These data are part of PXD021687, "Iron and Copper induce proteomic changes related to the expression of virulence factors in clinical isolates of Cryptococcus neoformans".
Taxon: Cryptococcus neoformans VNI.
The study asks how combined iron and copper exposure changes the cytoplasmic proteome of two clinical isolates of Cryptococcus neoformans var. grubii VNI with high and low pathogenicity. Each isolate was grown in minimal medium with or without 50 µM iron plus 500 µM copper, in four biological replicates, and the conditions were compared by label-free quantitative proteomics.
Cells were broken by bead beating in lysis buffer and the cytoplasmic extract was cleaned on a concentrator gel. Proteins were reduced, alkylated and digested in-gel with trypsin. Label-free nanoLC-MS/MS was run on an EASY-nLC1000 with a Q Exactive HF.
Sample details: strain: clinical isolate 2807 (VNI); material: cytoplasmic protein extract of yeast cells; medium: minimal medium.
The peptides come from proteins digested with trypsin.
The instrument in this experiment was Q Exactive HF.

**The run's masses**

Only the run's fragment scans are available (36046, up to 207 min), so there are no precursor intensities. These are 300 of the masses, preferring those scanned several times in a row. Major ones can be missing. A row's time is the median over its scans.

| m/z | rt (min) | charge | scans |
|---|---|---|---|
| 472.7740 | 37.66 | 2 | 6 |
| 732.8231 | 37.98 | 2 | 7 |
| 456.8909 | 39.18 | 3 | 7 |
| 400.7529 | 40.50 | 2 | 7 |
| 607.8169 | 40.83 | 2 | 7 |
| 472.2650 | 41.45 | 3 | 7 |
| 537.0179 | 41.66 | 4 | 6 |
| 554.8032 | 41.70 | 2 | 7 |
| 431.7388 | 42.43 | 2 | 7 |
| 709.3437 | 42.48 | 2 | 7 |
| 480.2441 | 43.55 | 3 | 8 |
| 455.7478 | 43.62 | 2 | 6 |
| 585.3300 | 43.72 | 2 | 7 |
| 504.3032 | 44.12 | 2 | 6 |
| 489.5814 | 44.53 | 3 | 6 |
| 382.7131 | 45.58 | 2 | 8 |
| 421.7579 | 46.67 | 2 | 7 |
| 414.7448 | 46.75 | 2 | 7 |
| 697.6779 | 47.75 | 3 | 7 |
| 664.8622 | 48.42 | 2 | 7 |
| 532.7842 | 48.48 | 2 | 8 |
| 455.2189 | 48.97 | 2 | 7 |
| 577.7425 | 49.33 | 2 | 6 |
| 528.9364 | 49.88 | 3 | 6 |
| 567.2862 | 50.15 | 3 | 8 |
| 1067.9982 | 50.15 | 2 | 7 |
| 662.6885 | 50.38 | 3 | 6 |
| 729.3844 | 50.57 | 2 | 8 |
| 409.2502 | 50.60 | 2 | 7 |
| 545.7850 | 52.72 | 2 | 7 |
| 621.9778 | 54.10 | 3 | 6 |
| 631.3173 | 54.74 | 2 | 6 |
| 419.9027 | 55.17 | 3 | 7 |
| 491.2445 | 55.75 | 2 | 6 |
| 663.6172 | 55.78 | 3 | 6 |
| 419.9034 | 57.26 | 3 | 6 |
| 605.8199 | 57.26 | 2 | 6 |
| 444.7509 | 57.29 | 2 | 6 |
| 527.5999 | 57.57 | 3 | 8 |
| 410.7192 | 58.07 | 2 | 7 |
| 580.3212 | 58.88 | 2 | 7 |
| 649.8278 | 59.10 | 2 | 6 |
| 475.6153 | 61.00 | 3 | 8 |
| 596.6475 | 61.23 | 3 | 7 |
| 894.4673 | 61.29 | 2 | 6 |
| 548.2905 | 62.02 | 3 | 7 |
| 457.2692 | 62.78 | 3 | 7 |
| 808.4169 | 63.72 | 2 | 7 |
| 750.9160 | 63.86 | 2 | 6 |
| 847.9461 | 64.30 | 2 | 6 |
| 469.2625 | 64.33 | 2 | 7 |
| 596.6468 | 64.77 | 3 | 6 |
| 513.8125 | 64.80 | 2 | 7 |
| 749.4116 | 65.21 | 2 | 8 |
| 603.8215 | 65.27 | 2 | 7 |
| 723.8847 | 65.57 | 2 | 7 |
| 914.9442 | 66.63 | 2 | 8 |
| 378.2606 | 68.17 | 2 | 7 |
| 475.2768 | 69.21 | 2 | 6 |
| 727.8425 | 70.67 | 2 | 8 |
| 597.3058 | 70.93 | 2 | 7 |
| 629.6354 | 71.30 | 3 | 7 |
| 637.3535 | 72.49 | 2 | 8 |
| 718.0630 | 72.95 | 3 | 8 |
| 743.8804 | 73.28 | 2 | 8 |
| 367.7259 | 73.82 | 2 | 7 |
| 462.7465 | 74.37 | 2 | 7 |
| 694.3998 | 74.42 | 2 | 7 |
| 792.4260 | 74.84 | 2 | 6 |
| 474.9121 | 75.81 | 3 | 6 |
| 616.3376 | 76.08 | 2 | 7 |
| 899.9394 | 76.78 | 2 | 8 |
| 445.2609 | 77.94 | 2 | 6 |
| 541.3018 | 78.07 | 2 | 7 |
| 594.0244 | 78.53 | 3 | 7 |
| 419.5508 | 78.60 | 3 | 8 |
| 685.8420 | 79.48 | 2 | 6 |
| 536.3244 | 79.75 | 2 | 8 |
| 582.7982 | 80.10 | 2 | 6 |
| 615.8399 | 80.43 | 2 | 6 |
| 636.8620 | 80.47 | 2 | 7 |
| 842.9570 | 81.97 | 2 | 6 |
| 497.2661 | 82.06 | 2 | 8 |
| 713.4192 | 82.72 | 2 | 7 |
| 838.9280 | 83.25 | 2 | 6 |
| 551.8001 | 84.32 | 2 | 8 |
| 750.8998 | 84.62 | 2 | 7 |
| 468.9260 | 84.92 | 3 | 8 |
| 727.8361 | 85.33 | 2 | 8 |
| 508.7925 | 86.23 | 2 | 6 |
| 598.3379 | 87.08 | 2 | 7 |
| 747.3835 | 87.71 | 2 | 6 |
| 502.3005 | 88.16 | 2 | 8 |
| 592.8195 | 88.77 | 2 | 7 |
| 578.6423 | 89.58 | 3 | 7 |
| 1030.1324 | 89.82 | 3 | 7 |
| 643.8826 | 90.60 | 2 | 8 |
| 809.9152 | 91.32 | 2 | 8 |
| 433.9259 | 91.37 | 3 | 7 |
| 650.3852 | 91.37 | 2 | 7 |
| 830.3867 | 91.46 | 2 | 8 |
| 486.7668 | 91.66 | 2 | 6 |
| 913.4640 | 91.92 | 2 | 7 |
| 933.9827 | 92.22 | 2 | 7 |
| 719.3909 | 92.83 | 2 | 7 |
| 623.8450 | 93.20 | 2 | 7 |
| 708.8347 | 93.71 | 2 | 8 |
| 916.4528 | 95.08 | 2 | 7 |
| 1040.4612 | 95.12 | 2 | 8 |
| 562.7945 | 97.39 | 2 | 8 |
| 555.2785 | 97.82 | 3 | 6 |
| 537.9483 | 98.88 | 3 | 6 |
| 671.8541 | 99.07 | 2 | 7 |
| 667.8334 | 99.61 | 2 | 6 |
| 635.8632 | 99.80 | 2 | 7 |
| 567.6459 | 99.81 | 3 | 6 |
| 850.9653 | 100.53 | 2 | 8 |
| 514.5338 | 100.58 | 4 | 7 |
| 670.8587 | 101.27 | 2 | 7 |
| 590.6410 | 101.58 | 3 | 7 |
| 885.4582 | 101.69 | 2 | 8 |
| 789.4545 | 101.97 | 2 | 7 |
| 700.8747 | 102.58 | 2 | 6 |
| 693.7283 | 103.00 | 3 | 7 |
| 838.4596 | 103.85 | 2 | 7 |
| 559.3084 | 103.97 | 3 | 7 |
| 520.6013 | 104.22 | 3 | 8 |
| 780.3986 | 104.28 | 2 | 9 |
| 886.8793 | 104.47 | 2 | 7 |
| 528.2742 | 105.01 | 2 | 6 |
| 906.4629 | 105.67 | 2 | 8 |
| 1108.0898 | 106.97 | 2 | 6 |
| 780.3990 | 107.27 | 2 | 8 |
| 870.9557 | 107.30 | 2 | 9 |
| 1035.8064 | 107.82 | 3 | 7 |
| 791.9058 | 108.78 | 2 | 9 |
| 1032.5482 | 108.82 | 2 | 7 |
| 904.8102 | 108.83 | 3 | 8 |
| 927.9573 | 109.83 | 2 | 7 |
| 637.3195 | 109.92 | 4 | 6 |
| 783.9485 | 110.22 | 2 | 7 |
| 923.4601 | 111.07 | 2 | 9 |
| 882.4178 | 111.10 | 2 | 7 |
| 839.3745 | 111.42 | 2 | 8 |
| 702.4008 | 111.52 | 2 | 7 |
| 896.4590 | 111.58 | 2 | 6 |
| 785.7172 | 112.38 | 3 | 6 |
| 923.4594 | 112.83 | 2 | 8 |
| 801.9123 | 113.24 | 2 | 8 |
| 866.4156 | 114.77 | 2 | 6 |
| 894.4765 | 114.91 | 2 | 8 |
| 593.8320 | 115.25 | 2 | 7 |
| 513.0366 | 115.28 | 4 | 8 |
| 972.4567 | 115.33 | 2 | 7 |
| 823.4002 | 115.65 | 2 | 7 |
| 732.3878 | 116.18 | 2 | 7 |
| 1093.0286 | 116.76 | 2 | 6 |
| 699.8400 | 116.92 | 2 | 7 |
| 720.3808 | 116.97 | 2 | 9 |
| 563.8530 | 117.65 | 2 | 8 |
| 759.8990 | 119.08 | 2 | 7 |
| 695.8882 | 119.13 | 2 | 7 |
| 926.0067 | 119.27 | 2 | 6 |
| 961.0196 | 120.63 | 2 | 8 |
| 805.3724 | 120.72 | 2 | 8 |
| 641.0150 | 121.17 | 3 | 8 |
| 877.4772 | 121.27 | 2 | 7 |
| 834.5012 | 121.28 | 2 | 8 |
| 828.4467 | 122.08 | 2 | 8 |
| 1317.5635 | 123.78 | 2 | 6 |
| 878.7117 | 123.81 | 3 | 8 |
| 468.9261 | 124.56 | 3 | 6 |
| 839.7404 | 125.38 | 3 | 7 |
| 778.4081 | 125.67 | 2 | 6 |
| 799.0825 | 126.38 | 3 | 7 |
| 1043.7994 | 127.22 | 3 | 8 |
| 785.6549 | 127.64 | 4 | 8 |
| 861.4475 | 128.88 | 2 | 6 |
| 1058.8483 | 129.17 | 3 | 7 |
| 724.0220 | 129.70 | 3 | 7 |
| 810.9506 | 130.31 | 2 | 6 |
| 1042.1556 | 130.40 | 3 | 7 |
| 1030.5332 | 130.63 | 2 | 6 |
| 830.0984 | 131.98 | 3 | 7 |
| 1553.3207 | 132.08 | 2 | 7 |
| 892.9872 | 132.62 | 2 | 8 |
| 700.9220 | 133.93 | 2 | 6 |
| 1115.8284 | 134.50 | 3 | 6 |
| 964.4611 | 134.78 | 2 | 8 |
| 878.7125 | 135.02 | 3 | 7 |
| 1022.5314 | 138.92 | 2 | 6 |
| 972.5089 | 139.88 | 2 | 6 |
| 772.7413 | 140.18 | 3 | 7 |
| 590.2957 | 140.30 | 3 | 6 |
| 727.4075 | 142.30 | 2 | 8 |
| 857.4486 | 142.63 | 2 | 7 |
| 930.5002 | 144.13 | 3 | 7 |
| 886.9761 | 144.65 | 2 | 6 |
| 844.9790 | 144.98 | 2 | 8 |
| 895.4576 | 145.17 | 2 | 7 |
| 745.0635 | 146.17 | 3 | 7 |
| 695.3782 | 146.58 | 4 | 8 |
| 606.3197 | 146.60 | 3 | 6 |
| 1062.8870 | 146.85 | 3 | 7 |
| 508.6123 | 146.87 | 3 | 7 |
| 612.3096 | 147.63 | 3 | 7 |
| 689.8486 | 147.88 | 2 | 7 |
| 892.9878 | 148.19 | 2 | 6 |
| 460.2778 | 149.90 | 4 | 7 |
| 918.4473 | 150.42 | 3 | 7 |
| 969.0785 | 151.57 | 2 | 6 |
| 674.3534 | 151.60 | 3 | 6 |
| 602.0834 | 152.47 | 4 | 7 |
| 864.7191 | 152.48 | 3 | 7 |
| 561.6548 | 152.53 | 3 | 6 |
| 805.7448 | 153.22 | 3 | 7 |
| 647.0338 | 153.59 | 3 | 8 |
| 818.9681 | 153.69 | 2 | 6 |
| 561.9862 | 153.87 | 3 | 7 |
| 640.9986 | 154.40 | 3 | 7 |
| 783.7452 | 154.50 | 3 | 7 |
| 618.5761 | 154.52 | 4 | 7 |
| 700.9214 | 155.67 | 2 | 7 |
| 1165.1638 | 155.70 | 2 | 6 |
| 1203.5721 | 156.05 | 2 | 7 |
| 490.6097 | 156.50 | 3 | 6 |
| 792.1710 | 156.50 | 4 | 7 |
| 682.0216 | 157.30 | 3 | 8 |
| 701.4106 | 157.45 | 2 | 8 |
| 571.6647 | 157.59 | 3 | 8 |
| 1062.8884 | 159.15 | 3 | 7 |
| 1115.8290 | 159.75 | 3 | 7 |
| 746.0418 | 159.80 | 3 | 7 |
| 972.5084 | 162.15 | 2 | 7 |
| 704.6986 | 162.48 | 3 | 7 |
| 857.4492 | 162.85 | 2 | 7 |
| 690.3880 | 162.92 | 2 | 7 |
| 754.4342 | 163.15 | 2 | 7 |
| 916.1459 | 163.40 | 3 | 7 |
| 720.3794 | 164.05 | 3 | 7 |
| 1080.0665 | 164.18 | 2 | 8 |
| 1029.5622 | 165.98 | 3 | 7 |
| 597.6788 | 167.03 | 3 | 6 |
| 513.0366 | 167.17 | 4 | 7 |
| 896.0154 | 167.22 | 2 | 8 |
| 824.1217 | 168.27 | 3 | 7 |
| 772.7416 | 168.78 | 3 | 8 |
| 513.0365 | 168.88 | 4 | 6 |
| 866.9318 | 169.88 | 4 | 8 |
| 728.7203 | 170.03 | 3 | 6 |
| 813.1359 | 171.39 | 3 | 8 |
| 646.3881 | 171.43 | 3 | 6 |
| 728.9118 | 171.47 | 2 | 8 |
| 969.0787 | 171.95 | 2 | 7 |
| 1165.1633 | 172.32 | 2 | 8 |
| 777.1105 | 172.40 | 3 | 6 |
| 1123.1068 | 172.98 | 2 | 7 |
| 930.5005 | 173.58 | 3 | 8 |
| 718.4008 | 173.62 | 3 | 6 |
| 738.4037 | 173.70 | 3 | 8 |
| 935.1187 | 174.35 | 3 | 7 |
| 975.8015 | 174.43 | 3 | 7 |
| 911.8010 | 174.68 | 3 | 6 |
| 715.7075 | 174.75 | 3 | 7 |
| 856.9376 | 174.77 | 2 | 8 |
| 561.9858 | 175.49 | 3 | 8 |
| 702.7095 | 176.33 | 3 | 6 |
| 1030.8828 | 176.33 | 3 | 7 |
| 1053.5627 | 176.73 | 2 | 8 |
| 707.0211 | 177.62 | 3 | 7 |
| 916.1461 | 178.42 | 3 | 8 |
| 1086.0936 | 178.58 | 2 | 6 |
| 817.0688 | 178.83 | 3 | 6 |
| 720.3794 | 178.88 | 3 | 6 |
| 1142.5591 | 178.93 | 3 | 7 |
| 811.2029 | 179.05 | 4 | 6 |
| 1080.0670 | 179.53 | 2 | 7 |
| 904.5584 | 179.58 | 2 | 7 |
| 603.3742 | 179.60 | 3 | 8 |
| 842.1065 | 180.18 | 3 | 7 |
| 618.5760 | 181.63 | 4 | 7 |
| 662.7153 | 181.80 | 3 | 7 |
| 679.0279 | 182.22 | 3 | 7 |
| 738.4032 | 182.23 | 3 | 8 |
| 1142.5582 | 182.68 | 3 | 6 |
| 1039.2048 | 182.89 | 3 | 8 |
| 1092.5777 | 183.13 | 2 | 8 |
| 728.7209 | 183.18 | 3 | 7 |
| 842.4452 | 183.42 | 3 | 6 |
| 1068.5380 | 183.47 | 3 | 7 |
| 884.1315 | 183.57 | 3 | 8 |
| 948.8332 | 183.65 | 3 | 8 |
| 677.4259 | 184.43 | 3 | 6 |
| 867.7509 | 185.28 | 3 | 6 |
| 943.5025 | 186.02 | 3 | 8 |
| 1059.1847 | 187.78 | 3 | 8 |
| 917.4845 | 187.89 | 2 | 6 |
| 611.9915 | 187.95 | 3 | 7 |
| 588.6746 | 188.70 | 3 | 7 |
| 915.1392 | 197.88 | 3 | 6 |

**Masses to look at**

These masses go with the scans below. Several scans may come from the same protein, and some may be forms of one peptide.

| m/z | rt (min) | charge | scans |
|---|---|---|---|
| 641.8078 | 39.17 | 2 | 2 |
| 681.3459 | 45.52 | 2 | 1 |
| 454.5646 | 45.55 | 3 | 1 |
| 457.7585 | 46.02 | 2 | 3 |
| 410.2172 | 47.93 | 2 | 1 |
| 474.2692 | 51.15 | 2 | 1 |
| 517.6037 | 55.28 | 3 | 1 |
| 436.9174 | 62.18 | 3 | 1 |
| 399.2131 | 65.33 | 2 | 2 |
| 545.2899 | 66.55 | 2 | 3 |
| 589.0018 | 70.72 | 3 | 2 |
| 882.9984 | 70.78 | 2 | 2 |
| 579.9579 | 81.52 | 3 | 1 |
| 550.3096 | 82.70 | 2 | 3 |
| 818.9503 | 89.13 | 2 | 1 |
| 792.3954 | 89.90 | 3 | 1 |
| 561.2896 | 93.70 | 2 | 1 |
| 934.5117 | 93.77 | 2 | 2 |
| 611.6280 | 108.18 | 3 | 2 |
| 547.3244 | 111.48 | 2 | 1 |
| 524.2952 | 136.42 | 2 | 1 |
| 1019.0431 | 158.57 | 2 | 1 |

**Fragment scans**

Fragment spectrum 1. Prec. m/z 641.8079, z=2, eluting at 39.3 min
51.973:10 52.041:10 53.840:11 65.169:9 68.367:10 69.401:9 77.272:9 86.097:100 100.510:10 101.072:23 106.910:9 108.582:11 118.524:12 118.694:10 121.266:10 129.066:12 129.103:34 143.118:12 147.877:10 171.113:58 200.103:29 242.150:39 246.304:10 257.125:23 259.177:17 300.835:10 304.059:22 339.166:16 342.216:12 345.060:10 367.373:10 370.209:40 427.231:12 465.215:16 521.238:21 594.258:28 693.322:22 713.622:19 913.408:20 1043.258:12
What it could be:
- IGAQGYVEC[Carbamidomethyl]SAK: 0.99
Protein: GTP-binding protein rhoA (CNAG_03315, J9VT08)
Assigned peaks: 465.215 -> y4; 594.258 -> y5; 693.322 -> y6; 913.408 -> y8; 521.238 -> y9++; 171.113 -> b2; 242.150 -> b3; 370.209 -> b4; 427.231 -> b5; 129.103 -> y1-H2O; 143.118 -> a2; 342.216 -> a4; 129.066 -> int. GA; 200.103 -> int. AQ; 257.125 -> int. GAQ; 86.097 -> imm(L/I); 101.072 -> imm(Q)

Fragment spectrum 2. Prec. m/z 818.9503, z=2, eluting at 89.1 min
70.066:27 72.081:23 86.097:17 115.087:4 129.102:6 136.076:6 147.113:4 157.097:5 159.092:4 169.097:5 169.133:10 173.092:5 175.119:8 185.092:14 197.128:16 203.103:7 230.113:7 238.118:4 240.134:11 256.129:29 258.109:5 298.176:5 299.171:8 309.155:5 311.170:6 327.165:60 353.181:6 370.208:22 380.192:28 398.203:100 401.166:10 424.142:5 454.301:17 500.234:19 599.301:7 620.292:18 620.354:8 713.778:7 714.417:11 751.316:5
What it could be:
- SPAAAPESVLPYPPIK: 0.90
Protein: Phosphoserine phosphatase (CNAG_07740, J9VQI2)
Assigned peaks: 147.113 -> y1; 454.301 -> y4; 714.417 -> y6; 620.354 -> y11++; 185.092 -> b2; 256.129 -> b3; 327.165 -> b4; 398.203 -> b5; 129.102 -> y1-H2O; 238.118 -> b3-H2O; 309.155 -> b4-H2O; 380.192 -> b5-H2O; 157.097 -> a2; 299.171 -> a4; 370.208 -> a5; 169.097 -> int. PA; 240.134 -> int. PAA; 311.170 -> int. PAAA; 70.066 -> imm(P); 72.081 -> imm(V); 86.097 -> imm(L/I); 136.076 -> imm(Y)

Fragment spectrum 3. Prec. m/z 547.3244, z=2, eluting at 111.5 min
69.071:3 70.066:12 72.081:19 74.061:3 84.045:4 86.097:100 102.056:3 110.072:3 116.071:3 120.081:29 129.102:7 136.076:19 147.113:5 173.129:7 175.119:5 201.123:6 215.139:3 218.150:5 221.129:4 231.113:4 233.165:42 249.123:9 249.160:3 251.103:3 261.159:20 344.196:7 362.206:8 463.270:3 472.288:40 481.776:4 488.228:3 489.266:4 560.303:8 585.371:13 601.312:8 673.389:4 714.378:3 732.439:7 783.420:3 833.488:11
What it could be:
- LFTFLPISR: 0.99
Protein: Tyrosine--tRNA ligase (CNAG_04896, J9VZX6)
Assigned peaks: 175.119 -> y1; 472.288 -> y4; 585.371 -> y5; 732.439 -> y6; 833.488 -> y7; 261.159 -> b2; 362.206 -> b3; 481.776 -> y8-H2O++; 344.196 -> b3-H2O; 233.165 -> a2; 173.129 -> int. IS-CO; 201.123 -> int. IS; 221.129 -> int. FT-CO; 231.113 -> int. FT-H2O; 249.123 -> int. FT; 70.066 -> imm(P); 74.061 -> imm(T); 86.097 -> imm(L/I); 120.081 -> imm(F)

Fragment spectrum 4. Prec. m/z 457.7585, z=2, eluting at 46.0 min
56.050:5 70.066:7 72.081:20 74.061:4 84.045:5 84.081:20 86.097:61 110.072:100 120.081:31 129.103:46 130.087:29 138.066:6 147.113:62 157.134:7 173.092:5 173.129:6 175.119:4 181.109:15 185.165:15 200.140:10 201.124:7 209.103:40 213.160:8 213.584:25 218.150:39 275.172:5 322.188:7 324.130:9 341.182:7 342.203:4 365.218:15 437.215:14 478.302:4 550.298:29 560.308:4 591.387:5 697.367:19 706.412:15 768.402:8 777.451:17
What it could be:
- HADLLFAK: 0.99
Protein: Phosphoserine phosphatase (CNAG_07740, J9VQI2)
Assigned peaks: 147.113 -> y1; 218.150 -> y2; 365.218 -> y3; 478.302 -> y4; 591.387 -> y5; 706.412 -> y6; 777.451 -> y7; 209.103 -> b2; 324.130 -> b3; 437.215 -> b4; 550.298 -> b5; 697.367 -> b6; 768.402 -> b7; 129.103 -> y1-H2O; 130.087 -> y1-NH3; 200.140 -> y2-H2O; 201.124 -> y2-NH3; 181.109 -> a2; 342.203 -> int. DLL; 84.081 -> imm(K-NH3); 86.097 -> imm(L/I); 110.072 -> imm(H); 120.081 -> imm(F)

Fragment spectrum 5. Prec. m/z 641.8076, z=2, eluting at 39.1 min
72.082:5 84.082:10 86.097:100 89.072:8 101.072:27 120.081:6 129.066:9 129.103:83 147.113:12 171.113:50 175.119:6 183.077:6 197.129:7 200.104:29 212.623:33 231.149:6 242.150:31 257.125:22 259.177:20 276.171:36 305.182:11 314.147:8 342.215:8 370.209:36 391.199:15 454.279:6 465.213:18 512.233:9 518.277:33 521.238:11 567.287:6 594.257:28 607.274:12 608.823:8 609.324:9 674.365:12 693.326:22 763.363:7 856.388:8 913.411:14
The same precursor as scan 1 and at about the same time. The peaks in common include scan 1's b2, b3, b4, y4, y5, y6, y8 and y9++.
What it could be:
- IGAQGYVEC[Carbamidomethyl]SAK: 0.99
Protein: GTP-binding protein rhoA (CNAG_03315, J9VT08)
Assigned peaks: 147.113 -> y1; 305.182 -> y3; 465.213 -> y4; 594.257 -> y5; 693.326 -> y6; 856.388 -> y7; 913.411 -> y8; 521.238 -> y9++; 171.113 -> b2; 242.150 -> b3; 370.209 -> b4; 129.103 -> y1-H2O; 512.233 -> y9-H2O++; 342.215 -> a4; 129.066 -> int. GA; 200.104 -> int. AQ; 257.125 -> int. GAQ; 314.147 -> int. GAQG; 72.082 -> imm(V); 84.082 -> imm(K-NH3); 86.097 -> imm(L/I); 101.072 -> imm(Q)
Another precursor seems to contribute: FKDTDGVPM[Oxidation]VR [z=2] - 175.119 -> y1; 276.171 -> b2; 391.199 -> b3; 518.277 -> y4; 607.274 -> b5; 674.365 -> y6; 763.363 -> b7

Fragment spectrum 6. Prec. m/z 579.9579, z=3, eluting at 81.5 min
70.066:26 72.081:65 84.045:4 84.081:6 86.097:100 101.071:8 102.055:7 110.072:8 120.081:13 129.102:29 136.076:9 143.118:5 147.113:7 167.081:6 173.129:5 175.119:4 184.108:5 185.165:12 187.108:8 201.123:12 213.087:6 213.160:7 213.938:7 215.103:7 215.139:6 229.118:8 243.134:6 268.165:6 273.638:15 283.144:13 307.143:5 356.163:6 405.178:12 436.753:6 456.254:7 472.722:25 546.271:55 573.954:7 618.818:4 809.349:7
What it could be:
- QMLESIKVPFEEC[Carbamidomethyl]K: 0.90
Protein: Phosphoserine phosphatase (CNAG_07740, J9VQI2)
Assigned peaks: 147.113 -> y1; 307.143 -> y2; 809.349 -> y6; 405.178 -> y6++; 618.818 -> y10++; 129.102 -> y1-H2O; 356.163 -> b3-NH3; 456.254 -> b8-H2O++; 101.071 -> a1; 573.954 -> precursor-H2O+++; 173.129 -> int. SI-CO; 201.123 -> int. SI; 215.139 -> int. LE-CO; 243.134 -> int. LE; 70.066 -> imm(P); 72.081 -> imm(V); 84.045 -> imm(E-H2O); 84.081 -> imm(K-NH3); 86.097 -> imm(L/I); 102.055 -> imm(E); 120.081 -> imm(F)

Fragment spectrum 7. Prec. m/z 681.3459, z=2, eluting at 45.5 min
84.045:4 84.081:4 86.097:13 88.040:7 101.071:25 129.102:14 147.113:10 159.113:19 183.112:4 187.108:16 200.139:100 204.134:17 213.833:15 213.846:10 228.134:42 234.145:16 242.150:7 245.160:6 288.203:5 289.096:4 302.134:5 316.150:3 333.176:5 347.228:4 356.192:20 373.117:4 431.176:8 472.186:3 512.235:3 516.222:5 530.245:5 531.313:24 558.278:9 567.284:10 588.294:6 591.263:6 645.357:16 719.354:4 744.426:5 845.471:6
What it could be:
- SVDEVLKEEEGK: 0.99
Protein: Phosphoserine phosphatase (CNAG_07740, J9VQI2)
Assigned peaks: 147.113 -> y1; 204.134 -> y2; 333.176 -> y3; 591.263 -> y5; 719.354 -> y6; 588.294 -> y10++; 187.108 -> b2; 302.134 -> b3; 431.176 -> b4; 530.245 -> b5; 129.102 -> y1-H2O; 316.150 -> y3-NH3; 512.235 -> b5-H2O; 159.113 -> a2; 84.045 -> imm(E-H2O); 84.081 -> imm(K-NH3); 86.097 -> imm(L/I); 88.040 -> imm(D)

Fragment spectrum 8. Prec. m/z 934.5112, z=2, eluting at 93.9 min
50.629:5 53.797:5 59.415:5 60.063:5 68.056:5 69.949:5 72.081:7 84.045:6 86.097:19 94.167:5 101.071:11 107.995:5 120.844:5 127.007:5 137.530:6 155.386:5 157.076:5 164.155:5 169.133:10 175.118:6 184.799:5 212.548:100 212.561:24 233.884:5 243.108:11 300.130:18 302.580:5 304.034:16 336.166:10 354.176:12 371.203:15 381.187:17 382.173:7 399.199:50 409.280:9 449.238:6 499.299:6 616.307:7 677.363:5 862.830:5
What it could be:
- QNGVPVVIVSSGMTPNIR: 0.90
Protein: Phosphoserine phosphatase (CNAG_07740, J9VQI2)
Assigned peaks: 175.118 -> y1; 499.299 -> y4; 243.108 -> b2; 300.130 -> b3; 399.199 -> b4; 381.187 -> b4-H2O; 382.173 -> b4-NH3; 677.363 -> b7-NH3; 101.071 -> a1; 371.203 -> a4; 409.280 -> int. PVVI; 72.081 -> imm(V); 84.045 -> imm(Q-NH3); 86.097 -> imm(L/I)

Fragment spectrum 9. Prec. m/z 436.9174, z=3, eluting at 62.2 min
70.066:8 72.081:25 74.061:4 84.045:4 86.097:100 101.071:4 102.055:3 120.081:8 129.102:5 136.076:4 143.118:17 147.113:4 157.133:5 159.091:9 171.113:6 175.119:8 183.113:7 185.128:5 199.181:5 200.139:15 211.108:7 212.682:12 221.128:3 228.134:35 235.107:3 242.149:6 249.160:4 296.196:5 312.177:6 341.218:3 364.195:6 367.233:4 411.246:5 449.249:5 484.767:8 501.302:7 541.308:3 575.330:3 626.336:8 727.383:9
What it could be:
- LNIAGITSQVHR: 0.99
Protein: Tyrosine--tRNA ligase (CNAG_04896, J9VZX6)
Assigned peaks: 175.119 -> y1; 312.177 -> y2; 411.246 -> y3; 626.336 -> y5; 727.383 -> y6; 364.195 -> y6++; 449.249 -> y8++; 484.767 -> y9++; 541.308 -> y10++; 228.134 -> b2; 341.218 -> b3; 211.108 -> b2-NH3; 200.139 -> a2; 143.118 -> int. GI-CO; 157.133 -> int. IA-CO; 171.113 -> int. GI; 185.128 -> int. IA; 242.149 -> int. IAG; 72.081 -> imm(V); 74.061 -> imm(T); 84.045 -> imm(Q-NH3); 86.097 -> imm(L/I); 101.071 -> imm(Q)

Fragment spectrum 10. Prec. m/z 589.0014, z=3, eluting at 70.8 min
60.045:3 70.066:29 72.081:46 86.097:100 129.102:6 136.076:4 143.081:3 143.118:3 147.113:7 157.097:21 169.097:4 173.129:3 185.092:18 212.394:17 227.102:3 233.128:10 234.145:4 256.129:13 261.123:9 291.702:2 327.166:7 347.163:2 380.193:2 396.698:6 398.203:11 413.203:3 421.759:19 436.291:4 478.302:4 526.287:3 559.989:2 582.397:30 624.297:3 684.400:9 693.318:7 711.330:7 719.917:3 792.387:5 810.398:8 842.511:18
Compared with scan 2, this peptide measures about 128.10 Da heavier. Recurring here: that scan's b2, b3, b4, b5 and y1. Shifted by that mass, divided by the ion's charge: scan 2's y4 to 582.397 (y5 here), y6 to 842.511 (y7 here), y11++ to 684.400 (y12++ here).
What it could be:
- SPAAAPESVLPYPPIKK: 0.99
Protein: Phosphoserine phosphatase (CNAG_07740, J9VQI2)
Assigned peaks: 147.113 -> y1; 582.397 -> y5; 291.702 -> y5++; 842.511 -> y7; 421.759 -> y7++; 478.302 -> y8++; 684.400 -> y12++; 719.917 -> y13++; 559.989 -> y16+++; 185.092 -> b2; 256.129 -> b3; 327.166 -> b4; 398.203 -> b5; 624.297 -> b7; 711.330 -> b8; 810.398 -> b9; 129.102 -> y1-H2O; 380.193 -> b5-H2O; 693.318 -> b8-H2O; 792.387 -> b9-H2O; 60.045 -> a1; 157.097 -> a2; 143.081 -> int. AA; 169.097 -> int. PA; 227.102 -> int. PE; 233.128 -> int. PY-CO; 261.123 -> int. PY; 413.203 -> int. PESV; 436.291 -> int. PPIK; 526.287 -> int. PESVL; 70.066 -> imm(P); 72.081 -> imm(V); 86.097 -> imm(L/I); 136.076 -> imm(Y)

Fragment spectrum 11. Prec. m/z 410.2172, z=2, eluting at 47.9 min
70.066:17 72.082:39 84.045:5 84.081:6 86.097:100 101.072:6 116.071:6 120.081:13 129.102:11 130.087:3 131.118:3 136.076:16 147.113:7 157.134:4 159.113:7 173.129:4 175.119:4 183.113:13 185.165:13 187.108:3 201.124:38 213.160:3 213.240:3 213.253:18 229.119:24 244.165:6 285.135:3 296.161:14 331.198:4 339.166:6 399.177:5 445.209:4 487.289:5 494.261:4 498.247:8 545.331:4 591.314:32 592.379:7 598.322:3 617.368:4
What it could be:
- LDPGFE[Methyl]K: 0.80
Protein: Phosphoserine phosphatase (CNAG_07740, J9VQI2), if the peptide is right
Assigned peaks: 147.113 -> y1; 494.261 -> y4; 591.314 -> y5; 296.161 -> y5++; 229.119 -> b2; 129.102 -> y1-H2O; 130.087 -> y1-NH3; 201.124 -> a2; 445.209 -> int. PGFE[Methyl]; 70.066 -> imm(P); 84.081 -> imm(K-NH3); 86.097 -> imm(L/I); 120.081 -> imm(F)

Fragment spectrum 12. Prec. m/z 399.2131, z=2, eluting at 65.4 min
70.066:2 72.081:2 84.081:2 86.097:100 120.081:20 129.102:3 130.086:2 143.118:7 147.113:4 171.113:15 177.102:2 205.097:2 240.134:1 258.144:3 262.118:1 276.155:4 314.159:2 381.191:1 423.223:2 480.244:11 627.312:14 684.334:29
What it could be:
- LGFGFEK: 0.99
Protein: Phosphoserine phosphatase (CNAG_07740, J9VQI2)
Assigned peaks: 147.113 -> y1; 276.155 -> y2; 423.223 -> y3; 480.244 -> y4; 627.312 -> y5; 314.159 -> y5++; 684.334 -> y6; 171.113 -> b2; 129.102 -> y1-H2O; 130.086 -> y1-NH3; 258.144 -> y2-H2O; 143.118 -> a2; 177.102 -> int. GF-CO; 205.097 -> int. GF; 262.118 -> int. GFG; 84.081 -> imm(K-NH3); 86.097 -> imm(L/I); 120.081 -> imm(F)

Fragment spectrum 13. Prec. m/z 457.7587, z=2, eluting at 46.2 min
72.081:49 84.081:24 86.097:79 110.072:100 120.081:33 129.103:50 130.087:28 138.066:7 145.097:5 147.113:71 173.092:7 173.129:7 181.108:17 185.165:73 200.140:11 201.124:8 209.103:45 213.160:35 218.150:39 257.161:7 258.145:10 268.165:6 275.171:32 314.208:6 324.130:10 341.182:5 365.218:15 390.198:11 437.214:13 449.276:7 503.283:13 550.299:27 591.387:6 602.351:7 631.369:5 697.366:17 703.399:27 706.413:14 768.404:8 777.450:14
The same precursor as scan 4 and at about the same time. Recurring here: scan 4's b6, b7, y1, y2, y3, y5, y6 and y7.
What it could be:
- HADLLFAK: 0.99
Protein: Phosphoserine phosphatase (CNAG_07740, J9VQI2)
Assigned peaks: 147.113 -> y1; 218.150 -> y2; 365.218 -> y3; 591.387 -> y5; 706.413 -> y6; 777.450 -> y7; 209.103 -> b2; 324.130 -> b3; 437.214 -> b4; 550.299 -> b5; 697.366 -> b6; 768.404 -> b7; 129.103 -> y1-H2O; 130.087 -> y1-NH3; 200.140 -> y2-H2O; 201.124 -> y2-NH3; 181.108 -> a2; 84.081 -> imm(K-NH3); 86.097 -> imm(L/I); 110.072 -> imm(H); 120.081 -> imm(F)

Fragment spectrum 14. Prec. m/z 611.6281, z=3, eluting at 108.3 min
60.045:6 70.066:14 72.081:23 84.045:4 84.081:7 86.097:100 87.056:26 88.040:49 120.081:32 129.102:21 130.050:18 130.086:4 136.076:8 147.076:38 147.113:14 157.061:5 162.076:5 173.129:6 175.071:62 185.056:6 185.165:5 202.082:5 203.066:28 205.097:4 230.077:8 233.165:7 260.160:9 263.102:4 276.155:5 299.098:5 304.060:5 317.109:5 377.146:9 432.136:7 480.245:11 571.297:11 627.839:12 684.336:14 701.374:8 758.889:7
Relative to scan 12, the neutral mass is about 1035.45 Da heavier. Shared peaks include that scan's y1, y2, y4 and y6.
What it could be:
- DSNDFLTDKLGFGFEK: 0.99
Protein: Phosphoserine phosphatase (CNAG_07740, J9VQI2)
Assigned peaks: 147.113 -> y1; 276.155 -> y2; 480.245 -> y4; 684.336 -> y6; 571.297 -> y10++; 627.839 -> y11++; 701.374 -> y12++; 758.889 -> y13++; 203.066 -> b2; 317.109 -> b3; 432.136 -> b4; 129.102 -> y1-H2O; 130.086 -> y1-NH3; 185.056 -> b2-H2O; 299.098 -> b3-H2O; 88.040 -> a1; 175.071 -> a2; 202.082 -> int. SN; 205.097 -> int. GF; 230.077 -> int. ND; 263.102 -> int. DF; 377.146 -> int. NDF; 60.045 -> imm(S); 84.045 -> imm(E-H2O); 84.081 -> imm(K-NH3); 86.097 -> imm(L/I); 87.056 -> imm(N); 120.081 -> imm(F)

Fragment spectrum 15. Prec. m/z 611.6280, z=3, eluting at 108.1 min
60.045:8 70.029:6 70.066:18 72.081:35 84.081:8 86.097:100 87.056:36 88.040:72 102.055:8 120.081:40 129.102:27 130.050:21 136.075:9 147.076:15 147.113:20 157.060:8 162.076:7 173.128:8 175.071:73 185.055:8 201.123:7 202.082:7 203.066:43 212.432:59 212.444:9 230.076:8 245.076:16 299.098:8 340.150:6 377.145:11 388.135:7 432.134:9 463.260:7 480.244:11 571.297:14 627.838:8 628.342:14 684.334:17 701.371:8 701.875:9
The same precursor as scan 14 and at about the same time. Shared peaks include that scan's b2, b4, y1, y4, y6, y10++, y11++ and y12++.
What it could be:
- DSNDFLTDKLGFGFEK: 0.99
Protein: Phosphoserine phosphatase (CNAG_07740, J9VQI2)
Assigned peaks: 147.113 -> y1; 480.244 -> y4; 684.334 -> y6; 463.260 -> y8++; 571.297 -> y10++; 627.838 -> y11++; 701.371 -> y12++; 203.066 -> b2; 432.134 -> b4; 129.102 -> y1-H2O; 185.055 -> b2-H2O; 299.098 -> b3-H2O; 88.040 -> a1; 175.071 -> a2; 202.082 -> int. SN; 230.076 -> int. ND; 377.145 -> int. NDF; 60.045 -> imm(S); 84.081 -> imm(K-NH3); 86.097 -> imm(L/I); 87.056 -> imm(N); 102.055 -> imm(E); 120.081 -> imm(F); 701.875 -> y12++ isotope

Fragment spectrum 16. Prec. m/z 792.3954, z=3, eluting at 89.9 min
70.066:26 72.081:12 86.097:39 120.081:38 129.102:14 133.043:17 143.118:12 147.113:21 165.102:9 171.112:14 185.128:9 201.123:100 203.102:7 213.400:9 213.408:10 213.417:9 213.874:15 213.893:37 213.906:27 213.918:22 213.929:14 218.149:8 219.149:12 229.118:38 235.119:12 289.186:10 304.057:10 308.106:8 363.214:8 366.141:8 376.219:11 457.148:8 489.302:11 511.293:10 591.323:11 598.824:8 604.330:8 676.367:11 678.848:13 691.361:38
What it could be:
- DLPHKPTLFFC[Carbamidomethyl]GDGVSDLSAAK: 0.99
Protein: Phosphoserine phosphatase (CNAG_07740, J9VQI2)
Assigned peaks: 147.113 -> y1; 218.149 -> y2; 289.186 -> y3; 376.219 -> y4; 489.302 -> y5; 604.330 -> y6; 691.361 -> y7; 229.118 -> b2; 591.323 -> b5; 598.824 -> b10++; 678.848 -> b11++; 129.102 -> y1-H2O; 201.123 -> a2; 235.119 -> int. PH; 308.106 -> int. FC[Carbamidomethyl]; 363.214 -> int. PHK; 70.066 -> imm(P); 72.081 -> imm(V); 86.097 -> imm(L/I); 120.081 -> imm(F); 133.043 -> imm(C(cam))

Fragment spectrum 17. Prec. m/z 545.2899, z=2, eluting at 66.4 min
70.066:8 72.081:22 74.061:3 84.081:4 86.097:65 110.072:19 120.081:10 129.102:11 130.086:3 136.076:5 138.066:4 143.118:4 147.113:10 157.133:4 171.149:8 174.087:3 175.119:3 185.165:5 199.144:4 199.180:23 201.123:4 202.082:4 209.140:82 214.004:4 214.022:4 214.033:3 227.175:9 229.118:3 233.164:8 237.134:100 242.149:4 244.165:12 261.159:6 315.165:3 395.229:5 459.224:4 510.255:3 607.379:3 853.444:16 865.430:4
What it could be:
- HVPFVDFTK: 0.99
Protein: Phosphoserine phosphatase (CNAG_07740, J9VQI2)
Assigned peaks: 147.113 -> y1; 395.229 -> y3; 510.255 -> y4; 853.444 -> y7; 237.134 -> b2; 129.102 -> y1-H2O; 130.086 -> y1-NH3; 209.140 -> a2; 459.224 -> int. PFVD; 70.066 -> imm(P); 72.081 -> imm(V); 74.061 -> imm(T); 84.081 -> imm(K-NH3); 110.072 -> imm(H); 120.081 -> imm(F)

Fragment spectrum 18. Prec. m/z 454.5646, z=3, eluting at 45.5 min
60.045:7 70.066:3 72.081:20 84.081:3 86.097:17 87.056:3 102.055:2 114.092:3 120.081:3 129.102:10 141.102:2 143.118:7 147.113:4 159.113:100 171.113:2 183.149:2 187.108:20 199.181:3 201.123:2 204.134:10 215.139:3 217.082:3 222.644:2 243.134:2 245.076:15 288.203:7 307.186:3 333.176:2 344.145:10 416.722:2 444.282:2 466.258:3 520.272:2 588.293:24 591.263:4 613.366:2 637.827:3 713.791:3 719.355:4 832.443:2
Same neutral mass as scan 7, in a different charge state and at about the same time. Recurring here: that scan's b2, y1, y2, y3, y5, y6 and y10++.
What it could be:
- SVDEVLKEEEGK: 0.99
Protein: Phosphoserine phosphatase (CNAG_07740, J9VQI2)
Assigned peaks: 147.113 -> y1; 204.134 -> y2; 333.176 -> y3; 591.263 -> y5; 719.355 -> y6; 832.443 -> y7; 416.722 -> y7++; 466.258 -> y8++; 588.293 -> y10++; 637.827 -> y11++; 187.108 -> b2; 129.102 -> y1-H2O; 60.045 -> a1; 159.113 -> a2; 217.082 -> int. DE-CO; 245.076 -> int. DE; 344.145 -> int. VDE; 72.081 -> imm(V); 84.081 -> imm(K-NH3); 86.097 -> imm(L/I); 102.055 -> imm(E)

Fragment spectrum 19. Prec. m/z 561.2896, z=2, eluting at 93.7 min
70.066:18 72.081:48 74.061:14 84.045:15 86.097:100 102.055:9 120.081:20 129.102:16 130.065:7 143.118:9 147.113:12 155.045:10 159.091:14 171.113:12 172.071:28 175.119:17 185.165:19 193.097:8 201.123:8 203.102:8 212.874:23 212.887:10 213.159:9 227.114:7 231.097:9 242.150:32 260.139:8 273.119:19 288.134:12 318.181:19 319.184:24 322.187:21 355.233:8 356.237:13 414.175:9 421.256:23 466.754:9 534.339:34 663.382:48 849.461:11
What it could be:
- GNTWEIVFR: 0.99
Protein: Phosphoserine phosphatase (CNAG_07740, J9VQI2)
Assigned peaks: 175.119 -> y1; 322.187 -> y2; 421.256 -> y3; 534.339 -> y4; 663.382 -> y5; 849.461 -> y6; 172.071 -> b2; 273.119 -> b3; 466.754 -> y7-H2O++; 155.045 -> b2-NH3; 185.165 -> int. IV-CO; 213.159 -> int. IV; 260.139 -> int. TW-CO; 288.134 -> int. TW; 72.081 -> imm(V); 74.061 -> imm(T); 84.045 -> imm(E-H2O); 86.097 -> imm(L/I); 102.055 -> imm(E); 120.081 -> imm(F); 159.091 -> imm(W)

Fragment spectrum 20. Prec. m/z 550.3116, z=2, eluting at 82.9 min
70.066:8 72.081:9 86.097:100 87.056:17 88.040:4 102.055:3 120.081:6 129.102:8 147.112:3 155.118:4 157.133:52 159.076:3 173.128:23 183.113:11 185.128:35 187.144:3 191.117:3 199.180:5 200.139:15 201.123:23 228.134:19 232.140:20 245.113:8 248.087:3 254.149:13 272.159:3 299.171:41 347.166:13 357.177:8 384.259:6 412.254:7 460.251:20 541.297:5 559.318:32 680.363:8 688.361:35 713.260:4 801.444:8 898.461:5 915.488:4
What it could be:
- ALNLEVLDGR: 0.99
Protein: Phosphoserine phosphatase (CNAG_07740, J9VQI2)
Assigned peaks: 232.140 -> y2; 347.166 -> y3; 460.251 -> y4; 559.318 -> y5; 688.361 -> y6; 801.444 -> y7; 915.488 -> y8; 185.128 -> b2; 299.171 -> b3; 412.254 -> b4; 541.297 -> b5; 898.461 -> y8-NH3; 157.133 -> a2; 384.259 -> a4; 200.139 -> int. LN-CO; 228.134 -> int. LN; 357.177 -> int. NLE; 72.081 -> imm(V); 86.097 -> imm(L/I); 87.056 -> imm(N); 88.040 -> imm(D); 102.055 -> imm(E)

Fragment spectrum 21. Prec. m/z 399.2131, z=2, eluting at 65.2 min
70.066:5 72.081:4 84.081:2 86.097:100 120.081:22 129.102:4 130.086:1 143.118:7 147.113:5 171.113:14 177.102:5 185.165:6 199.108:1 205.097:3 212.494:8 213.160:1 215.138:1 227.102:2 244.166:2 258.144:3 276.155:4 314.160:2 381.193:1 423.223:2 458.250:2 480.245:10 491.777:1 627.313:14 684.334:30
Same precursor as scan 12 and at about the same time. Recurring here: scan 12's b2, y1, y2, y3, y4, y5, y5++ and y6.
What it could be:
- LGFGFEK: 0.99
Protein: Phosphoserine phosphatase (CNAG_07740, J9VQI2)
Assigned peaks: 147.113 -> y1; 276.155 -> y2; 423.223 -> y3; 480.245 -> y4; 627.313 -> y5; 314.160 -> y5++; 684.334 -> y6; 171.113 -> b2; 129.102 -> y1-H2O; 130.086 -> y1-NH3; 258.144 -> y2-H2O; 143.118 -> a2; 177.102 -> int. GF-CO; 205.097 -> int. GF; 84.081 -> imm(K-NH3); 86.097 -> imm(L/I); 120.081 -> imm(F)

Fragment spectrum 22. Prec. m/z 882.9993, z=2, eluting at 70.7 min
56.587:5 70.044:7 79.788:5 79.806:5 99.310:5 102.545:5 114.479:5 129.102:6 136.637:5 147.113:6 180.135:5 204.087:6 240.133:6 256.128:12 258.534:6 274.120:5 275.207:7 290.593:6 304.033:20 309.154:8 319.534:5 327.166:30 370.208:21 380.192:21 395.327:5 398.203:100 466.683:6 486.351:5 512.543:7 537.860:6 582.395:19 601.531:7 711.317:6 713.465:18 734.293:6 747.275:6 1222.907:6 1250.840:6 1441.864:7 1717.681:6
Same neutral mass as scan 10, in a different charge state and at about the same time. Recurring here: that scan's b3, b4, b5, y1 and y5.
What it could be:
- SPAAAPESVLPYPPIKK: 0.90
Protein: Phosphoserine phosphatase (CNAG_07740, J9VQI2)
Assigned peaks: 147.113 -> y1; 275.207 -> y2; 582.395 -> y5; 256.128 -> b3; 327.166 -> b4; 398.203 -> b5; 129.102 -> y1-H2O; 309.154 -> b4-H2O; 380.192 -> b5-H2O; 370.208 -> a5; 240.133 -> int. PAA

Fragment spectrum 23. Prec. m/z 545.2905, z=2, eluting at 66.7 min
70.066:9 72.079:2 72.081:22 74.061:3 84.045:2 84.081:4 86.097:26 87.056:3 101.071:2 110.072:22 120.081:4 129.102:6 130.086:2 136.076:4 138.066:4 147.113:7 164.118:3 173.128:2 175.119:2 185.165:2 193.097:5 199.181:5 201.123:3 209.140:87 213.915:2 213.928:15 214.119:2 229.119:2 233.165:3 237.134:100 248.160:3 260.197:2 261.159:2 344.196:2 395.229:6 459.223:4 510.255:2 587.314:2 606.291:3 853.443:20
Same precursor as scan 17 and at about the same time. The peaks in common include that scan's b2, y1, y3, y4 and y7.
What it could be:
- HVPFVDFTK: 0.99
Protein: Phosphoserine phosphatase (CNAG_07740, J9VQI2)
Assigned peaks: 147.113 -> y1; 248.160 -> y2; 395.229 -> y3; 510.255 -> y4; 853.443 -> y7; 237.134 -> b2; 129.102 -> y1-H2O; 130.086 -> y1-NH3; 209.140 -> a2; 344.196 -> int. VPF; 459.223 -> int. PFVD; 606.291 -> int. PFVDF; 70.066 -> imm(P); 72.081 -> imm(V); 74.061 -> imm(T); 84.081 -> imm(K-NH3); 110.072 -> imm(H); 120.081 -> imm(F)

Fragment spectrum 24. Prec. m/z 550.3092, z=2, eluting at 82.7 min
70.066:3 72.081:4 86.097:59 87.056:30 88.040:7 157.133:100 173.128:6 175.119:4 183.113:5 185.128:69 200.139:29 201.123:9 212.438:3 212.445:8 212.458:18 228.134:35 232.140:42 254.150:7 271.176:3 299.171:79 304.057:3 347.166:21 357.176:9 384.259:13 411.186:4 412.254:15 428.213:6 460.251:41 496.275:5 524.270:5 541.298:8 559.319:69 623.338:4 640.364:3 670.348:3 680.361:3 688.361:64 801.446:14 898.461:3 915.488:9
The same precursor as scan 20 and at about the same time. Recurring here: scan 20's b5, y2, y3, y4, y5, y6, y7 and y8.
What it could be:
- ALNLEVLDGR: 0.99
Protein: Phosphoserine phosphatase (CNAG_07740, J9VQI2)
Assigned peaks: 175.119 -> y1; 232.140 -> y2; 347.166 -> y3; 460.251 -> y4; 559.319 -> y5; 688.361 -> y6; 801.446 -> y7; 915.488 -> y8; 185.128 -> b2; 299.171 -> b3; 412.254 -> b4; 541.298 -> b5; 640.364 -> b6; 670.348 -> y6-H2O; 898.461 -> y8-NH3; 524.270 -> b5-NH3; 623.338 -> b6-NH3; 157.133 -> a2; 271.176 -> a3; 384.259 -> a4; 200.139 -> int. LN-CO; 228.134 -> int. LN; 357.176 -> int. NLE; 72.081 -> imm(V); 86.097 -> imm(L/I); 87.056 -> imm(N); 88.040 -> imm(D)

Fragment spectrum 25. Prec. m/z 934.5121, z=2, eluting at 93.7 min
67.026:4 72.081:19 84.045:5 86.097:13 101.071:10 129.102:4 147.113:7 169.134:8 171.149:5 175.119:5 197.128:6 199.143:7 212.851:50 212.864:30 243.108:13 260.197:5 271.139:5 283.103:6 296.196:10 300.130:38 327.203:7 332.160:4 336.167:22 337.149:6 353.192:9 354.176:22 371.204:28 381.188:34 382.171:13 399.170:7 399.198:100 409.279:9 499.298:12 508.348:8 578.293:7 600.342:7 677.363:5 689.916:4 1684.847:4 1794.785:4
The same precursor as scan 8 and at about the same time. Shared peaks include that scan's b2, b3, b4, y1 and y4.
What it could be:
- QNGVPVVIVSSGMTPNIR: 0.90
Protein: Phosphoserine phosphatase (CNAG_07740, J9VQI2)
Assigned peaks: 175.119 -> y1; 499.298 -> y4; 600.342 -> y5; 243.108 -> b2; 300.130 -> b3; 399.198 -> b4; 283.103 -> b3-NH3; 381.188 -> b4-H2O; 382.171 -> b4-NH3; 578.293 -> b6-NH3; 677.363 -> b7-NH3; 101.071 -> a1; 371.204 -> a4; 169.134 -> int. VP-CO; 171.149 -> int. VV-CO; 197.128 -> int. VP; 199.143 -> int. VV; 271.139 -> int. NGV; 296.196 -> int. VPV; 409.279 -> int. PVVI; 508.348 -> int. PVVIV; 72.081 -> imm(V); 84.045 -> imm(Q-NH3); 86.097 -> imm(L/I)

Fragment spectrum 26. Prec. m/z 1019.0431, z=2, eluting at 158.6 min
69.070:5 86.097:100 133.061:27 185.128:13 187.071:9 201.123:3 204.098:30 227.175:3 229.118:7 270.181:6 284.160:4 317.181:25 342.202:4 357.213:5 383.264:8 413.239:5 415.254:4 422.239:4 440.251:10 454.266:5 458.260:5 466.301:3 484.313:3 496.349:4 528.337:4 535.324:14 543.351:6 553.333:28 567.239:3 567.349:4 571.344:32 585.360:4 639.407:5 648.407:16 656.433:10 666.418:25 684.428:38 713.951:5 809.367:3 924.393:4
What it could be:
- GVLSTLLPGPDAEEIDIIAN: 0.90
Protein: Phosphoserine phosphatase (CNAG_07740, J9VQI2)
Assigned peaks: 133.061 -> y1; 204.098 -> y2; 317.181 -> y3; 270.181 -> b3; 357.213 -> b4; 458.260 -> b5; 571.344 -> b6; 684.428 -> b7; 187.071 -> y2-NH3; 413.239 -> y4-NH3; 440.251 -> b5-H2O; 553.333 -> b6-H2O; 666.418 -> b7-H2O; 543.351 -> a6; 656.433 -> a7; 185.128 -> int. IA; 201.123 -> int. LS; 227.175 -> int. LL; 229.118 -> int. ID; 342.202 -> int. IDI; 415.254 -> int. LSTL; 567.239 -> int. PGPDAE; 86.097 -> imm(L/I)

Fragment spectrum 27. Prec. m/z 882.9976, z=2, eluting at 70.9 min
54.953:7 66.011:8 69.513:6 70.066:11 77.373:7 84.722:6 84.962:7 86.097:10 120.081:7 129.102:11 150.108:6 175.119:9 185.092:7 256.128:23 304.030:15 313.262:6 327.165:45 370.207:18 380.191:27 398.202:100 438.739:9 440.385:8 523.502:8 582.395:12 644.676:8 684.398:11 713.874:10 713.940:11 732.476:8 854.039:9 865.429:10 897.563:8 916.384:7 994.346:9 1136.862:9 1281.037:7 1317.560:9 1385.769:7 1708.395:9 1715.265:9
The same neutral mass as scan 10, in a different charge state and at about the same time. Shared peaks include that scan's b2, b3, b4, b5, y5 and y12++.
What it could be:
- SPAAAPESVLPYPPIKK: 0.90
Protein: Phosphoserine phosphatase (CNAG_07740, J9VQI2)
Assigned peaks: 582.395 -> y5; 684.398 -> y12++; 185.092 -> b2; 256.128 -> b3; 327.165 -> b4; 398.202 -> b5; 129.102 -> y1-H2O; 380.191 -> b5-H2O; 370.207 -> a5; 70.066 -> imm(P); 86.097 -> imm(L/I)

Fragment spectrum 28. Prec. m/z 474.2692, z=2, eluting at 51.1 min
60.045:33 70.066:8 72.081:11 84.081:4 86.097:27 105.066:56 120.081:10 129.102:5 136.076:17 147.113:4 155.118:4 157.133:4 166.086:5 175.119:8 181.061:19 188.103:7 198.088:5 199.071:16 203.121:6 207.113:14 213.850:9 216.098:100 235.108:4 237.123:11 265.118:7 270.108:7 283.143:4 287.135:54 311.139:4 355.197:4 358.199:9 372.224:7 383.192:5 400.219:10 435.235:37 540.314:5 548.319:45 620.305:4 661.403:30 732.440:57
What it could be:
- SQAILPYR: 0.99
Protein: Phosphoserine phosphatase (CNAG_07740, J9VQI2)
Assigned peaks: 175.119 -> y1; 435.235 -> y3; 548.319 -> y4; 661.403 -> y5; 732.440 -> y6; 216.098 -> b2; 287.135 -> b3; 400.219 -> b4; 198.088 -> b2-H2O; 199.071 -> b2-NH3; 270.108 -> b3-NH3; 383.192 -> b4-NH3; 60.045 -> a1; 188.103 -> a2; 372.224 -> a4; 70.066 -> imm(P); 86.097 -> imm(L/I); 136.076 -> imm(Y)

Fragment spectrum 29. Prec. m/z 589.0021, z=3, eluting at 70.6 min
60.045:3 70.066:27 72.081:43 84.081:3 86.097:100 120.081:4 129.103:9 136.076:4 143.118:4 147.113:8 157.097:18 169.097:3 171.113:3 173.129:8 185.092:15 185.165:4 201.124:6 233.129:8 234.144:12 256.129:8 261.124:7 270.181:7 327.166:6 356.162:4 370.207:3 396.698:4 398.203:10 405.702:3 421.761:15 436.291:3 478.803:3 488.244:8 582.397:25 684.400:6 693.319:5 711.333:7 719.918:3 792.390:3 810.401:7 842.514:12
The same neutral mass as scan 22, in a different charge state and at about the same time. Recurring here: scan 22's b3, b4, b5, y1 and y5.
What it could be:
- SPAAAPESVLPYPPIKK: 0.99
Protein: Phosphoserine phosphatase (CNAG_07740, J9VQI2)
Assigned peaks: 147.113 -> y1; 582.397 -> y5; 842.514 -> y7; 421.761 -> y7++; 684.400 -> y12++; 719.918 -> y13++; 185.092 -> b2; 256.129 -> b3; 327.166 -> b4; 398.203 -> b5; 711.333 -> b8; 810.401 -> b9; 129.103 -> y1-H2O; 693.319 -> b8-H2O; 792.390 -> b9-H2O; 60.045 -> a1; 157.097 -> a2; 370.207 -> a5; 169.097 -> int. PA; 233.129 -> int. PY-CO; 261.124 -> int. PY; 436.291 -> int. PPIK; 70.066 -> imm(P); 72.081 -> imm(V); 84.081 -> imm(K-NH3); 86.097 -> imm(L/I); 136.076 -> imm(Y)

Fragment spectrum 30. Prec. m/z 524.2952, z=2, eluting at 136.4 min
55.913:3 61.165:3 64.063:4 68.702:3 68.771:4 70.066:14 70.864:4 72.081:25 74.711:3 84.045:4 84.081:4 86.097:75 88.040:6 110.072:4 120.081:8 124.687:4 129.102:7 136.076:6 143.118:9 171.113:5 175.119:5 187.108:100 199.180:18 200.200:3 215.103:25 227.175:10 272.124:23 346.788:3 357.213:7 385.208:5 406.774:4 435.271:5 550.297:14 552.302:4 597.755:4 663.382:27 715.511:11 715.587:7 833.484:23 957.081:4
What it could be:
- DVGLLDFLR: 0.99
Protein: Tyrosine--tRNA ligase (CNAG_04896, J9VZX6)
Assigned peaks: 175.119 -> y1; 435.271 -> y3; 550.297 -> y4; 663.382 -> y5; 833.484 -> y7; 215.103 -> b2; 272.124 -> b3; 385.208 -> b4; 88.040 -> a1; 187.108 -> a2; 357.213 -> a4; 143.118 -> int. GL-CO; 171.113 -> int. GL; 199.180 -> int. LL-CO; 227.175 -> int. LL; 72.081 -> imm(V); 86.097 -> imm(L/I); 120.081 -> imm(F)

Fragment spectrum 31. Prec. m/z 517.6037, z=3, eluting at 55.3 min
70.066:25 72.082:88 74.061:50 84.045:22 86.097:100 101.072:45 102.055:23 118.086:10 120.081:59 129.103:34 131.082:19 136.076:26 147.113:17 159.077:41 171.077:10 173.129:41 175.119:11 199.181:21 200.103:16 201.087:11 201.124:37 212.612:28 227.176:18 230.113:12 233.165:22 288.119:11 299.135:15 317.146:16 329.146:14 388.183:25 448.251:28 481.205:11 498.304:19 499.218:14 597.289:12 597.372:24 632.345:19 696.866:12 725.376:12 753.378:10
What it could be:
- TGEGVREVFQTATR: 0.90
Protein: GTP-binding protein rhoA (CNAG_03315, J9VT08)
Assigned peaks: 175.119 -> y1; 448.251 -> y4; 632.345 -> y11++; 696.866 -> y12++; 725.376 -> y13++; 159.077 -> b2; 288.119 -> b3; 74.061 -> a1; 131.082 -> a2; 72.082 -> imm(V); 84.045 -> imm(E-H2O); 101.072 -> imm(Q); 102.055 -> imm(E); 120.081 -> imm(F)

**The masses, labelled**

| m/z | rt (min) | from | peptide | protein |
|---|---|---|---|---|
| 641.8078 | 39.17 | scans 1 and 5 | IGAQGYVEC[Carbamidomethyl]SAK | GTP-binding protein rhoA (J9VT08) |
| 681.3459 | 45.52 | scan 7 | SVDEVLKEEEGK | Phosphoserine phosphatase (J9VQI2) |
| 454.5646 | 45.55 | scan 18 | SVDEVLKEEEGK | Phosphoserine phosphatase (J9VQI2) |
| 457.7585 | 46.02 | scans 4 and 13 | HADLLFAK | Phosphoserine phosphatase (J9VQI2) |
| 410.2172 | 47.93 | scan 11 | LDPGFE[Methyl]K (uncertain) | Phosphoserine phosphatase (J9VQI2), if the peptide is right |
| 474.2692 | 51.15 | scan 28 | SQAILPYR | Phosphoserine phosphatase (J9VQI2) |
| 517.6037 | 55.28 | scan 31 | TGEGVREVFQTATR | GTP-binding protein rhoA (J9VT08) |
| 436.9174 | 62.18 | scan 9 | LNIAGITSQVHR | Tyrosine--tRNA ligase (J9VZX6) |
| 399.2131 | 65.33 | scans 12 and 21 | LGFGFEK | Phosphoserine phosphatase (J9VQI2) |
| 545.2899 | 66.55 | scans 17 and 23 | HVPFVDFTK | Phosphoserine phosphatase (J9VQI2) |
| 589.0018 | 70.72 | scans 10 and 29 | SPAAAPESVLPYPPIKK | Phosphoserine phosphatase (J9VQI2) |
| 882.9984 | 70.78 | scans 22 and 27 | SPAAAPESVLPYPPIKK | Phosphoserine phosphatase (J9VQI2) |
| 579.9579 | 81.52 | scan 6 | QMLESIKVPFEEC[Carbamidomethyl]K | Phosphoserine phosphatase (J9VQI2) |
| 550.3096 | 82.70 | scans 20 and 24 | ALNLEVLDGR | Phosphoserine phosphatase (J9VQI2) |
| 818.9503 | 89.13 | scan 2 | SPAAAPESVLPYPPIK | Phosphoserine phosphatase (J9VQI2) |
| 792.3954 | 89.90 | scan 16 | DLPHKPTLFFC[Carbamidomethyl]GDGVSDLSAAK | Phosphoserine phosphatase (J9VQI2) |
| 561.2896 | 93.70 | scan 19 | GNTWEIVFR | Phosphoserine phosphatase (J9VQI2) |
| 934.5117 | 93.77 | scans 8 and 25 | QNGVPVVIVSSGMTPNIR | Phosphoserine phosphatase (J9VQI2) |
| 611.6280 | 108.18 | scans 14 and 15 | DSNDFLTDKLGFGFEK | Phosphoserine phosphatase (J9VQI2) |
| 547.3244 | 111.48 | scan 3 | LFTFLPISR | Tyrosine--tRNA ligase (J9VZX6) |
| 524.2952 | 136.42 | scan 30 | DVGLLDFLR | Tyrosine--tRNA ligase (J9VZX6) |
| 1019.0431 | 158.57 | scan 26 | GVLSTLLPGPDAEEIDIIAN | Phosphoserine phosphatase (J9VQI2) |

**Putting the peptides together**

- Scans 1, 5 and 31: 2 peptides of GTP-binding protein rhoA (CNAG_03315, J9VT08). These scans cover residues 152-177 of its 197 residues.
- Scans 2, 4, 6, 7, 8, 10, 12, 13, 14, 15, 16, 17, 18, 19, 20, 21, 22, 23, 24, 25, 26, 27, 28 and 29: 14 peptides of Phosphoserine phosphatase (CNAG_07740, J9VQI2). These scans cover residues 2-18, 36-51, 54-63, 72-85, 107-144, 155-163, 174-211, 231-239 and 252-263 of its 263 residues. Scan 11 may belong here too.
- Scans 3, 9 and 30: 3 peptides of Tyrosine--tRNA ligase (CNAG_04896, J9VZX6). These scans cover residues 120-131, 169-177 and 324-332 of its 478 residues.